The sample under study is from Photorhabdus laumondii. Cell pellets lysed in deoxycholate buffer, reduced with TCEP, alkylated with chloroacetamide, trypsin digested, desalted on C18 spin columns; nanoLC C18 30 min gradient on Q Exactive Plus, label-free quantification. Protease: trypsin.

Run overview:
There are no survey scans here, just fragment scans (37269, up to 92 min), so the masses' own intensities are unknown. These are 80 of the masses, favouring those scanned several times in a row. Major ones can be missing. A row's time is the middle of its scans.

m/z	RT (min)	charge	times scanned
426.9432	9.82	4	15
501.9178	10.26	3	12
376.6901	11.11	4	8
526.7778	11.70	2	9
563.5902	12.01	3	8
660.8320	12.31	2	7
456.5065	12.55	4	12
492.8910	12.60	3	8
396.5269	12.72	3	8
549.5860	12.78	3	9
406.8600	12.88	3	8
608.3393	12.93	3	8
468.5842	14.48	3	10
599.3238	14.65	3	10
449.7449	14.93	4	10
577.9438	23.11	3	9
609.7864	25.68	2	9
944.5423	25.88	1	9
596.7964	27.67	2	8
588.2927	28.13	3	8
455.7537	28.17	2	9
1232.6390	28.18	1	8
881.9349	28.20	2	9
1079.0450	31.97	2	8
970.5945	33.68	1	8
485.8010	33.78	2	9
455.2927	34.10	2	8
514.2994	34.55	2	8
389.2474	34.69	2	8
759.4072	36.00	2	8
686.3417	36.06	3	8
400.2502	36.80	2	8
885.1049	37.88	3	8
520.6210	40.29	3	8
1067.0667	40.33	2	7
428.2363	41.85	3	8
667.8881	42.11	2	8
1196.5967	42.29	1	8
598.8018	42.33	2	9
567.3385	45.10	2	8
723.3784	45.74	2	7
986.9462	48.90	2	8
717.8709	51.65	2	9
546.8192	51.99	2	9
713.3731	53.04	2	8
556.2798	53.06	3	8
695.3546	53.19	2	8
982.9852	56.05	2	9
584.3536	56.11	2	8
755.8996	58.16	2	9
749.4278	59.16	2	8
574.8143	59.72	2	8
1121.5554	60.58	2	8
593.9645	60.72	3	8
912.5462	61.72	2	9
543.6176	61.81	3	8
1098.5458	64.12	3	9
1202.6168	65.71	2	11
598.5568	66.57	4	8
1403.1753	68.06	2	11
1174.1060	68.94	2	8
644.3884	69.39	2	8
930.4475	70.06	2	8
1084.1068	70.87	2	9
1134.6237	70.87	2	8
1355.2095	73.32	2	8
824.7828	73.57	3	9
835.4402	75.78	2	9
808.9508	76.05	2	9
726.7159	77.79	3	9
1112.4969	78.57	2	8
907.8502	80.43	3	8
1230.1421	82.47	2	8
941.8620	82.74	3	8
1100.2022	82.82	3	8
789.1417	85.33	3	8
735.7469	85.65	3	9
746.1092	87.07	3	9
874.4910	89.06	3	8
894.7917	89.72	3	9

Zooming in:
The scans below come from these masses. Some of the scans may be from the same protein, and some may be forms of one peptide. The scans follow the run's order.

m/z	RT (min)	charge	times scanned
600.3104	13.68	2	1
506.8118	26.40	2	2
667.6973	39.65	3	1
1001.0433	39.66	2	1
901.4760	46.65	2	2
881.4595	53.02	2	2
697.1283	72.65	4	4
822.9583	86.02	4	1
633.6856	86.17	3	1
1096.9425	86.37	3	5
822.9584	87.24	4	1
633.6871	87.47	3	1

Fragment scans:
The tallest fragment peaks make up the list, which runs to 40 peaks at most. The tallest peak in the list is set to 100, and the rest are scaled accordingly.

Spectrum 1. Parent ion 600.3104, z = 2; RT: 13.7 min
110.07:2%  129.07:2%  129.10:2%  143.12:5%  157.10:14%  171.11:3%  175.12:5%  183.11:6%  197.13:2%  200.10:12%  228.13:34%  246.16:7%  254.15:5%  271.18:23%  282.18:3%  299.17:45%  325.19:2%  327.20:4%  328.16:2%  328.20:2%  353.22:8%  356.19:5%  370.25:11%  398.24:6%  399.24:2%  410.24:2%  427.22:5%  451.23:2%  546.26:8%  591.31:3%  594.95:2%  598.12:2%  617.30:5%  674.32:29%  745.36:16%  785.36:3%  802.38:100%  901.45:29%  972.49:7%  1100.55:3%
Peptide: VGAAVGAGAGNEAR
Confidence: 0.99
Interpreted peaks: GA internal at 129.07 | a2 at 129.10 | AV-CO internal at 143.12 | b2 at 157.10 | AV internal at 171.11 | y1 at 175.12 | GAA internal at 200.10 | b3 at 228.13 | y2 at 246.16 | a4 at 271.18 | b4 at 299.17 | a5 at 370.25 | b5 at 398.24 | b5+i at 399.24 | y10²⁺ at 451.23 | y5 at 546.26 | parent-H2O²⁺ at 591.31 | y6 at 617.30 | y7 at 674.32 | y8 at 745.36 | y9-NH3 at 785.36 | y9 at 802.38 | y10 at 901.45 | y11 at 972.49 | y13 at 1100.55

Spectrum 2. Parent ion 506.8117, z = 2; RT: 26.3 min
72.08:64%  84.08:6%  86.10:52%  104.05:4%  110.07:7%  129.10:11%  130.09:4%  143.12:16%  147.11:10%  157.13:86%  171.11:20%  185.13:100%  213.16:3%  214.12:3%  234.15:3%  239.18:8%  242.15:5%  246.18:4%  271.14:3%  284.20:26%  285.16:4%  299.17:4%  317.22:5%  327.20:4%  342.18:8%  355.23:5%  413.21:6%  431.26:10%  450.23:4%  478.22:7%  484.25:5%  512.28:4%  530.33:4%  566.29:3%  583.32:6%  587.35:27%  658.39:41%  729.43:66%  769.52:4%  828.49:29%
Peptide: ALVAAGVNAVK
Confidence: 0.99
Interpreted peaks: imm V at 72.08 | imm K-NH3 at 84.08 | imm L/I at 86.10 | y1-H2O at 129.10 | y1-NH3 at 130.09 | VA-CO internal at 143.12 | y1 at 147.11 | a2 at 157.13 | VA internal at 171.11 | b2 at 185.13 | LV internal at 213.16 | VN internal at 214.12 | VAA internal at 242.15 | y2 at 246.18 | GVN internal at 271.14 | b3 at 284.20 | VNA internal at 285.16 | VAAG internal at 299.17 | y3 at 317.22 | AGVN internal at 342.18 | b4 at 355.23 | y4 at 431.26 | y5 at 530.33 | y6 at 587.35 | y7 at 658.39 | y8 at 729.43 | y9 at 828.49

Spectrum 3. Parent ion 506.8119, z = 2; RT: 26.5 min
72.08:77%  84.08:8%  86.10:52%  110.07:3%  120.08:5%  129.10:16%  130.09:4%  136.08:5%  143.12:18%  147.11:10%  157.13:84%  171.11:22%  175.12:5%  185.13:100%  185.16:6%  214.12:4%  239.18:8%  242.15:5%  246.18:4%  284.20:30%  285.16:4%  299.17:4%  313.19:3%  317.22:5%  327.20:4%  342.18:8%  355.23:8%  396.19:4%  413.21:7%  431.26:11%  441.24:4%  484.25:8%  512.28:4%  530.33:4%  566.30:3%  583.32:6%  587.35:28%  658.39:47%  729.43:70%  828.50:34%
The same precursor as scan 2 and at about the same time. The peaks in common include that scan's y2, y3, y4, y5, y6, y7, y8 and y9.
Peptide: ALVAAGVNAVK
Confidence: 0.99
Interpreted peaks: imm V at 72.08 | imm K-NH3 at 84.08 | imm L/I at 86.10 | y1-H2O at 129.10 | y1-NH3 at 130.09 | VA-CO internal at 143.12 | y1 at 147.11 | a2 at 157.13 | VA internal at 171.11 | b2 at 185.13 | VN internal at 214.12 | VAA internal at 242.15 | y2 at 246.18 | b3 at 284.20 | VNA internal at 285.16 | VAAG internal at 299.17 | y3 at 317.22 | AGVN internal at 342.18 | b4 at 355.23 | y4 at 431.26 | y5 at 530.33 | y6 at 587.35 | y7 at 658.39 | y8 at 729.43 | y9 at 828.50

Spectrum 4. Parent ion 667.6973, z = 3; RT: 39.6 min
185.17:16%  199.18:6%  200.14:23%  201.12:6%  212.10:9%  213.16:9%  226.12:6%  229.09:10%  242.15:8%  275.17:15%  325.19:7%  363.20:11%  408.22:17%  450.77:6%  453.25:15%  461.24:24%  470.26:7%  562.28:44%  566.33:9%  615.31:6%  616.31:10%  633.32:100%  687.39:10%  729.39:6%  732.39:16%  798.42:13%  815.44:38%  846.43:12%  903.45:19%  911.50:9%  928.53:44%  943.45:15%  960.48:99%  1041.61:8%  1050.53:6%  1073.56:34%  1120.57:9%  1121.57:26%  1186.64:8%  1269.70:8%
Peptide: AKYPNLQIIGGNVATGEGAK
Confidence: 0.99
Interpreted peaks: b2 at 200.14 | y2-NH3 at 201.12 | PN internal at 212.10 | GGN internal at 229.09 | LQ internal at 242.15 | y3 at 275.17 | PNL internal at 325.19 | b3 at 363.20 | b7²⁺ at 408.22 | PNLQ internal at 453.25 | y5 at 461.24 | y6 at 562.28 | PNLQI internal at 566.33 | y7-H2O at 615.31 | y7 at 633.32 | b6 at 687.39 | y8 at 732.39 | b7-NH3 at 798.42 | b7 at 815.44 | y9 at 846.43 | y10 at 903.45 | b8-NH3 at 911.50 | b8 at 928.53 | y11-NH3 at 943.45 | y11 at 960.48 | b9 at 1041.61 | y12 at 1073.56 | y13 at 1186.64 | b12 at 1269.70

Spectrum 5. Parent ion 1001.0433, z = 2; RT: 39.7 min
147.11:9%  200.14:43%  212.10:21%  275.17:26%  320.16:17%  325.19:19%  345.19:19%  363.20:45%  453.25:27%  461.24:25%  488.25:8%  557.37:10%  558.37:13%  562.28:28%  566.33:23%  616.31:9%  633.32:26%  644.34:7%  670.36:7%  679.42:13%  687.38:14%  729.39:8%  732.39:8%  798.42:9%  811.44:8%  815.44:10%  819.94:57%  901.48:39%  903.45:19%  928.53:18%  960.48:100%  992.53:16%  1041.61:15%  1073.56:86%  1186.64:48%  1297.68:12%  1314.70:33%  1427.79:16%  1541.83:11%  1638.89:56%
The same neutral mass as scan 4, in a different charge state and at about the same time. The peaks in common include scan 4's y5, y6, y7, y8, y10, y11, y12 and y13.
Peptide: AKYPNLQIIGGNVATGEGAK
Confidence: 0.99
Interpreted peaks: y1 at 147.11 | b2 at 200.14 | PN internal at 212.10 | y3 at 275.17 | PNL internal at 325.19 | b3-H2O at 345.19 | b3 at 363.20 | PNLQ internal at 453.25 | y5 at 461.24 | YPNL internal at 488.25 | y6 at 562.28 | PNLQI internal at 566.33 | y7 at 633.32 | b6-NH3 at 670.36 | PNLQII internal at 679.42 | b6 at 687.38 | y8 at 732.39 | b7-NH3 at 798.42 | y17-NH3²⁺ at 811.44 | b7 at 815.44 | y17²⁺ at 819.94 | y18²⁺ at 901.48 | y10 at 903.45 | b8 at 928.53 | y11 at 960.48 | parent-NH3²⁺ at 992.53 | b9 at 1041.61 | y12 at 1073.56 | y13 at 1186.64 | y14-NH3 at 1297.68 | y14 at 1314.70 | y15 at 1427.79 | y16 at 1541.83 | y17 at 1638.89

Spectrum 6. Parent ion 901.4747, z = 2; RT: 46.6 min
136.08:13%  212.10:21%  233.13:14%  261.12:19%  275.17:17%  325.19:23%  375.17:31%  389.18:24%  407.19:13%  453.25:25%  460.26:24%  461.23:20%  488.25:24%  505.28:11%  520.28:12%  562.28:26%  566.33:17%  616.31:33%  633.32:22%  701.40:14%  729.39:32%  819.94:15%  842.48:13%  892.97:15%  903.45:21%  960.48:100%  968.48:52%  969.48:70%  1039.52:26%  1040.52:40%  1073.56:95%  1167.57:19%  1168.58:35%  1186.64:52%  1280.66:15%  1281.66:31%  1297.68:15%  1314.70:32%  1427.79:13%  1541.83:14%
Relative to scan 4, this peptide measures about 199.14 Da lighter. Recurring here: scan 4's y3, y5, y6, y7, y10, y11, y12 and y13. Moved by the same mass: that scan's b6 to 488.25 (b4 here), b7 to 616.31 (b5 here), b8 to 729.39 (b6 here), b9 to 842.48 (b7 here).
Peptide: YPNLQIIGGNVATGEGAK
Confidence: 0.99
Interpreted peaks: imm Y at 136.08 | PN internal at 212.10 | a2 at 233.13 | b2 at 261.12 | y3 at 275.17 | PNL internal at 325.19 | b3 at 375.17 | PNLQ internal at 453.25 | a4 at 460.26 | y5 at 461.23 | b4 at 488.25 | y6 at 562.28 | PNLQI internal at 566.33 | b5 at 616.31 | y7 at 633.32 | a6 at 701.40 | b6 at 729.39 | y17²⁺ at 819.94 | b7 at 842.48 | parent-NH3²⁺ at 892.97 | y10 at 903.45 | y11 at 960.48 | y12 at 1073.56 | y13 at 1186.64 | y14-NH3 at 1297.68 | y14 at 1314.70 | y15 at 1427.79 | y16 at 1541.83

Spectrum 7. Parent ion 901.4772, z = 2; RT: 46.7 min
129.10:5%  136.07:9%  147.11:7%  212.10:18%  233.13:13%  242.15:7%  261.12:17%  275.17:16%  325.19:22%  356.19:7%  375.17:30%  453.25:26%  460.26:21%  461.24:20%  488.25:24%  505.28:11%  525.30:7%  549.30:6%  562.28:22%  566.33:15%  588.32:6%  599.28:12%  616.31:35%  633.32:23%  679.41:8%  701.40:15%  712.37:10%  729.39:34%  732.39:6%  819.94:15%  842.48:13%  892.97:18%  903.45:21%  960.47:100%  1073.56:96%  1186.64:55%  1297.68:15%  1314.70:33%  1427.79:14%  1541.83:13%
The same precursor as scan 6 and at about the same time. Recurring here: that scan's y10, y11, y12, y13, y14, y15, y16 and y17²⁺.
Peptide: YPNLQIIGGNVATGEGAK
Confidence: 0.99
Interpreted peaks: y1-H2O at 129.10 | PN internal at 212.10 | a2 at 233.13 | LQ internal at 242.15 | b2 at 261.12 | y3 at 275.17 | PNL internal at 325.19 | NLQ internal at 356.19 | b3 at 375.17 | PNLQ internal at 453.25 | a4 at 460.26 | y5 at 461.24 | b4 at 488.25 | y6 at 562.28 | PNLQI internal at 566.33 | a5 at 588.32 | b5-NH3 at 599.28 | b5 at 616.31 | y7 at 633.32 | PNLQII internal at 679.41 | a6 at 701.40 | b6-NH3 at 712.37 | b6 at 729.39 | y8 at 732.39 | y17²⁺ at 819.94 | b7 at 842.48 | parent-NH3²⁺ at 892.97 | y10 at 903.45 | y11 at 960.47 | y12 at 1073.56 | y13 at 1186.64 | y14-NH3 at 1297.68 | y14 at 1314.70 | y15 at 1427.79 | y16 at 1541.83

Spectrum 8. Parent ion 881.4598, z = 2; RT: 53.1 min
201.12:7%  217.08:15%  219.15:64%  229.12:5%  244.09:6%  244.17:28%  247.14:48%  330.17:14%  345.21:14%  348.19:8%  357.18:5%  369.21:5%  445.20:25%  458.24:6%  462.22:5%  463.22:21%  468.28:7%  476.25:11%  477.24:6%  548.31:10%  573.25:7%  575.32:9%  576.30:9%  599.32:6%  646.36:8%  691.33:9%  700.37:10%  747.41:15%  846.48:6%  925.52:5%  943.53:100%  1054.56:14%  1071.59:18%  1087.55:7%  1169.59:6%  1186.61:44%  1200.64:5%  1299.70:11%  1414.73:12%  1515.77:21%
Peptide: FVTDLDQPVTAVMTPK
Confidence: 0.99
Interpreted peaks: VT internal at 201.12 | TD internal at 217.08 | a2 at 219.15 | DL internal at 229.12 | DQ internal at 244.09 | y2 at 244.17 | b2 at 247.14 | TDL internal at 330.17 | y3 at 345.21 | b3 at 348.19 | LDQ internal at 357.18 | PVTA internal at 369.21 | TDLD internal at 445.20 | y4-H2O at 458.24 | b4 at 463.22 | PVTAV internal at 468.28 | y4 at 476.25 | a5 at 548.31 | y5 at 575.32 | b5 at 576.30 | PVTAVM internal at 599.32 | y6 at 646.36 | b6 at 691.33 | y7 at 747.41 | y8 at 846.48 | y9-H2O at 925.52 | y9 at 943.53 | y10-NH3 at 1054.56 | y10 at 1071.59 | b11-H2O at 1169.59 | y11 at 1186.61 | y12 at 1299.70 | y13 at 1414.73 | y14 at 1515.77

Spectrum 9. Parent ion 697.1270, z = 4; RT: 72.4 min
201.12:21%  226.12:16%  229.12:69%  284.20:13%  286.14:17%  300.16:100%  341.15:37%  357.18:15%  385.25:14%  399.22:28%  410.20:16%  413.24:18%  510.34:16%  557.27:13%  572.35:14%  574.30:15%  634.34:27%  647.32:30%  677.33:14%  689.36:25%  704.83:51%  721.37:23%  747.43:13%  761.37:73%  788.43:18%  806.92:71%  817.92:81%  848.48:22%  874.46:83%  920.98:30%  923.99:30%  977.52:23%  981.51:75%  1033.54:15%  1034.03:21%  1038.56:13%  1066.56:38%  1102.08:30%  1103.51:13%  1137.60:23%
Peptide: IDALVAAGIDVLLIDSSHGHSEGVLQR
Confidence: 0.99
Interpreted peaks: a2 at 201.12 | b2 at 229.12 | ALV internal at 284.20 | GID internal at 286.14 | b3 at 300.16 | AGID internal at 357.18 | a4 at 385.25 | DALV internal at 399.22 | b4 at 413.24 | y5 at 572.35 | y12²⁺ at 647.32 | y13²⁺ at 704.83 | y14²⁺ at 761.37 | y7 at 788.43 | y15²⁺ at 817.92 | y16²⁺ at 874.46 | y17²⁺ at 923.99 | y18²⁺ at 981.51 | y20²⁺ at 1066.56 | y21²⁺ at 1102.08 | y22²⁺ at 1137.60

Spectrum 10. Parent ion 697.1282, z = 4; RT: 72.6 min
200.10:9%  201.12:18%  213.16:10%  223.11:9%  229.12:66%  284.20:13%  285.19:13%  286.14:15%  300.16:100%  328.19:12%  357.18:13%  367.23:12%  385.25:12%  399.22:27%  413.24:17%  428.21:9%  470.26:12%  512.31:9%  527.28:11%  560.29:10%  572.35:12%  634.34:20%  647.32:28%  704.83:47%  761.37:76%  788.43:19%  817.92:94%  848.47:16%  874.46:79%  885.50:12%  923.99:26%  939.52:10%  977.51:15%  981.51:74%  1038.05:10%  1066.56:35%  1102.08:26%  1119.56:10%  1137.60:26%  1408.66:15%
The same precursor as scan 9 and at about the same time. The peaks in common include scan 9's y14²⁺, y15²⁺, y16²⁺, y17²⁺, y18²⁺, y20²⁺, y21²⁺ and y22²⁺.
Peptide: IDALVAAGIDVLLIDSSHGHSEGVLQR
Confidence: 0.99
Interpreted peaks: AAG internal at 200.10 | a2 at 201.12 | LV internal at 213.16 | b2 at 229.12 | ALV internal at 284.20 | GID internal at 286.14 | b3 at 300.16 | IDV internal at 328.19 | AGID internal at 357.18 | a4 at 385.25 | DALV internal at 399.22 | b4 at 413.24 | b5 at 512.31 | y10²⁺ at 560.29 | y5 at 572.35 | y12²⁺ at 647.32 | y13²⁺ at 704.83 | y14²⁺ at 761.37 | y7 at 788.43 | y15²⁺ at 817.92 | y16²⁺ at 874.46 | y17²⁺ at 923.99 | b10 at 939.52 | y18²⁺ at 981.51 | y19²⁺ at 1038.05 | y20²⁺ at 1066.56 | y21²⁺ at 1102.08 | y10 at 1119.56 | y22²⁺ at 1137.60 | y13 at 1408.66

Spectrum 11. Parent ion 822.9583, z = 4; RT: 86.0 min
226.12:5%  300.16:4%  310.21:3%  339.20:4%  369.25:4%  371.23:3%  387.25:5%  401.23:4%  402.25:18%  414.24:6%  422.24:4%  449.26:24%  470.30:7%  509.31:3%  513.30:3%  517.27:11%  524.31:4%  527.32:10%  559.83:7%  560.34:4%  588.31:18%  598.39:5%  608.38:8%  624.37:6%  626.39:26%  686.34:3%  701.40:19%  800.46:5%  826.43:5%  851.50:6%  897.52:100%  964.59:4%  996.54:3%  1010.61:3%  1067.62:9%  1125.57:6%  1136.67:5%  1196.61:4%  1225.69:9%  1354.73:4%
Peptide: IVTGVGVPQITAISDAVEALEGTGIPVIADGGIR
Confidence: 0.99
Interpreted peaks: PQ internal at 226.12 | AVE internal at 300.16 | IPV internal at 310.21 | PQI internal at 339.20 | b4 at 371.23 | y4 at 402.25 | QITA internal at 414.24 | y9²⁺ at 449.26 | b5 at 470.30 | b6-H2O at 509.31 | y5 at 517.27 | b6 at 527.32 | y6 at 588.31 | a7 at 598.39 | b7-H2O at 608.38 | PQITAI internal at 624.37 | b7 at 626.39 | y7 at 701.40 | y8 at 800.46 | b9 at 851.50 | y9 at 897.52 | b10 at 964.59 | y10 at 1010.61 | y11 at 1067.62 | b12 at 1136.67 | y13 at 1225.69 | y14 at 1354.73

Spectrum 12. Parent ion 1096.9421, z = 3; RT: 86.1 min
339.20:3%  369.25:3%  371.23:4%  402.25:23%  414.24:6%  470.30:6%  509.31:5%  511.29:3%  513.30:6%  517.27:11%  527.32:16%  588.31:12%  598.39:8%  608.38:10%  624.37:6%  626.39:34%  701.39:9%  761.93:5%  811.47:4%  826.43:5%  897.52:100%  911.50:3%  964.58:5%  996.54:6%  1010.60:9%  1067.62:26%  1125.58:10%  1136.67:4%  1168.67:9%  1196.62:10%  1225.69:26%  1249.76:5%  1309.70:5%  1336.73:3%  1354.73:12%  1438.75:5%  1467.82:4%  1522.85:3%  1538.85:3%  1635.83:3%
The same neutral mass as scan 11, at another charge and at about the same time. The peaks in common include that scan's y5, y6, y7, y9, y10, y11, y13 and y14.
Peptide: IVTGVGVPQITAISDAVEALEGTGIPVIADGGIR
Confidence: 0.99
Interpreted peaks: PQI internal at 339.20 | b4 at 371.23 | y4 at 402.25 | QITA internal at 414.24 | b5 at 470.30 | b6-H2O at 509.31 | PQITA internal at 511.29 | y5 at 517.27 | b6 at 527.32 | y6 at 588.31 | a7 at 598.39 | b7-H2O at 608.38 | PQITAI internal at 624.37 | b7 at 626.39 | y7 at 701.39 | y9 at 897.52 | b10 at 964.58 | y10 at 1010.60 | y11 at 1067.62 | b12 at 1136.67 | y12 at 1168.67 | y13 at 1225.69 | b13 at 1249.76 | y14-H2O at 1336.73 | y14 at 1354.73 | y15 at 1467.82 | b16 at 1522.85 | y16 at 1538.85

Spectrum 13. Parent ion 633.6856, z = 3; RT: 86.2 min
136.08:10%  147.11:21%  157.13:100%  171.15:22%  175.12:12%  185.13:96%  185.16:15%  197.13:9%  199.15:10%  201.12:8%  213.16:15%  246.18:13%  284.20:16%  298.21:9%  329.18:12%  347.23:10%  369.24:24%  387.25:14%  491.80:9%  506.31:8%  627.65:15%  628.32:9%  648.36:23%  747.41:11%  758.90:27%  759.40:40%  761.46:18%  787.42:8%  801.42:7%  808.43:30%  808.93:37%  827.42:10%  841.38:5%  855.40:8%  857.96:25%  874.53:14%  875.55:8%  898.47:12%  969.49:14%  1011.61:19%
Peptide: ALVVDENFHLLGMITVK
Confidence: 0.99
Interpreted peaks: y1 at 147.11 | a2 at 157.13 | VV-CO internal at 171.15 | b2 at 185.13 | LV-CO internal at 185.16 | VV internal at 199.15 | TV internal at 201.12 | LV internal at 213.16 | y2 at 246.18 | b3 at 284.20 | y3 at 347.23 | y9²⁺ at 506.31 | y13²⁺ at 758.90 | y13²⁺+i at 759.40 | y7 at 761.46 | y14²⁺ at 808.43 | y14²⁺+i at 808.93 | y15²⁺ at 857.96 | y8 at 874.53 | y8+i at 875.55 | y9 at 1011.61

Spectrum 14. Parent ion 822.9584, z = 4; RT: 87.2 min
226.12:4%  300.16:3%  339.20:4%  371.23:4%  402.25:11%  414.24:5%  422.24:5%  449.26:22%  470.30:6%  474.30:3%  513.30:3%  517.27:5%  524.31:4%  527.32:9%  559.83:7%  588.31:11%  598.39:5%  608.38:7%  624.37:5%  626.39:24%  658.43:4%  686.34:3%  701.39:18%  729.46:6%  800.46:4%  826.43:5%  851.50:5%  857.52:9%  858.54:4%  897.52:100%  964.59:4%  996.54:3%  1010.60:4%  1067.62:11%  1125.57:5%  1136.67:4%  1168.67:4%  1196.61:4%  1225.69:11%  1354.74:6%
The same neutral mass as scan 12, in a different charge state. Shared peaks include scan 12's y6, y7, y9, y10, y11, y12, y13 and y14.
Peptide: IVTGVGVPQITAISDAVEALEGTGIPVIADGGIR
Confidence: 0.99
Interpreted peaks: PQ internal at 226.12 | AVE internal at 300.16 | PQI internal at 339.20 | b4 at 371.23 | y4 at 402.25 | QITA internal at 414.24 | y9²⁺ at 449.26 | b5 at 470.30 | y5 at 517.27 | b6 at 527.32 | y6 at 588.31 | a7 at 598.39 | b7-H2O at 608.38 | PQITAI internal at 624.37 | b7 at 626.39 | y7 at 701.39 | y8 at 800.46 | b9 at 851.50 | y9 at 897.52 | b10 at 964.59 | y10 at 1010.60 | y11 at 1067.62 | b12 at 1136.67 | y12 at 1168.67 | y13 at 1225.69 | y14 at 1354.74
Likely also present: LTYTGSLGEVMQESIQAALTVVR/3 at m/z 822.77, with y4 at 474.30 | y6 at 658.43 | y7 at 729.46 | y8 at 857.52

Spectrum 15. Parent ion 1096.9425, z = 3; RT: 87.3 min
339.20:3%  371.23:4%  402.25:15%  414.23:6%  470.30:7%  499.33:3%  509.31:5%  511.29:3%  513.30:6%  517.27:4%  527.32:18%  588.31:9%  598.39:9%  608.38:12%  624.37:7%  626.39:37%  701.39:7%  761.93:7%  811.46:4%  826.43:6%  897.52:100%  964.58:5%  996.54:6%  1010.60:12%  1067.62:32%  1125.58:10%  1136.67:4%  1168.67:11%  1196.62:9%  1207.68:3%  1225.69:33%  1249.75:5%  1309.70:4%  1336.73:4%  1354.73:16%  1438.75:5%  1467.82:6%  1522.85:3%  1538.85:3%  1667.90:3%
The same neutral mass as scan 14, in a different charge state and at about the same time. Recurring here: that scan's y6, y7, y9, y10, y11, y12, y13 and y14.
Peptide: IVTGVGVPQITAISDAVEALEGTGIPVIADGGIR
Confidence: 0.99
Interpreted peaks: PQI internal at 339.20 | b4 at 371.23 | y4 at 402.25 | QITA internal at 414.23 | b5 at 470.30 | a6 at 499.33 | b6-H2O at 509.31 | PQITA internal at 511.29 | y5 at 517.27 | b6 at 527.32 | y6 at 588.31 | a7 at 598.39 | b7-H2O at 608.38 | PQITAI internal at 624.37 | b7 at 626.39 | y7 at 701.39 | y9 at 897.52 | b10 at 964.58 | y10 at 1010.60 | y11 at 1067.62 | b12 at 1136.67 | y12 at 1168.67 | y13-H2O at 1207.68 | y13 at 1225.69 | b13 at 1249.75 | y14 at 1354.73 | y15 at 1467.82 | b16 at 1522.85 | y16 at 1538.85 | y17 at 1667.90

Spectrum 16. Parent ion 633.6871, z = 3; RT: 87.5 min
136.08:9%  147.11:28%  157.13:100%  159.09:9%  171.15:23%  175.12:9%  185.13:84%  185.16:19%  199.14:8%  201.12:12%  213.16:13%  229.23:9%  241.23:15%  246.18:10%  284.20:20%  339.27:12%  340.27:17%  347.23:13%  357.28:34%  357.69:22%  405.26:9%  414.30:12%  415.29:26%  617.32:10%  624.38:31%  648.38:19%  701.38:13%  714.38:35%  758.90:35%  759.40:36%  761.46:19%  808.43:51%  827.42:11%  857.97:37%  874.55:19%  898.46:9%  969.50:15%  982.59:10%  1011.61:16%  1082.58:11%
The same precursor as scan 13. Shared peaks include that scan's y2, y3, y7, y8, y9, y13²⁺, y14²⁺ and y15²⁺.
Peptide: ALVVDENFHLLGMITVK
Confidence: 0.99
Interpreted peaks: y1 at 147.11 | a2 at 157.13 | VV-CO internal at 171.15 | b2 at 185.13 | LV-CO internal at 185.16 | VV internal at 199.14 | TV internal at 201.12 | LV internal at 213.16 | y2 at 246.18 | b3 at 284.20 | y3 at 347.23 | y6 at 648.38 | y12²⁺ at 701.38 | y13²⁺ at 758.90 | y13²⁺+i at 759.40 | y7 at 761.46 | y14²⁺ at 808.43 | y15²⁺ at 857.97 | y8 at 874.55 | y9 at 1011.61

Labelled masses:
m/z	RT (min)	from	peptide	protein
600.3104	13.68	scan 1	VGAAVGAGAGNEAR	guaB
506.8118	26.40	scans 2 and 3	ALVAAGVNAVK	guaB
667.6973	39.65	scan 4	AKYPNLQIIGGNVATGEGAK	guaB
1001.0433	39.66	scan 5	AKYPNLQIIGGNVATGEGAK	guaB
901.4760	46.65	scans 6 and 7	YPNLQIIGGNVATGEGAK	guaB
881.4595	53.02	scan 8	FVTDLDQPVTAVMTPK	guaB
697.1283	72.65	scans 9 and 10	IDALVAAGIDVLLIDSSHGHSEGVLQR	guaB
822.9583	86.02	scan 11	IVTGVGVPQITAISDAVEALEGTGIPVIADGGIR	guaB
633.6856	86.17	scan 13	ALVVDENFHLLGMITVK	guaB
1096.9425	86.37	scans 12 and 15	IVTGVGVPQITAISDAVEALEGTGIPVIADGGIR	guaB
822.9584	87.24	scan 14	IVTGVGVPQITAISDAVEALEGTGIPVIADGGIR	guaB
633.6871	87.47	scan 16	ALVVDENFHLLGMITVK	guaB

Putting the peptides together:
- Scans 1, 2, 3, 4, 5, 6, 7, 8, 9, 10, 11, 12, 13, 14, 15 and 16: 8 peptides of Inosine-5'-monophosphate dehydrogenase (guaB, A0A6L9JFE6). These scans cover residues 141-156, 183-199, 220-260, 266-296 and 309-342 of its 488 residues.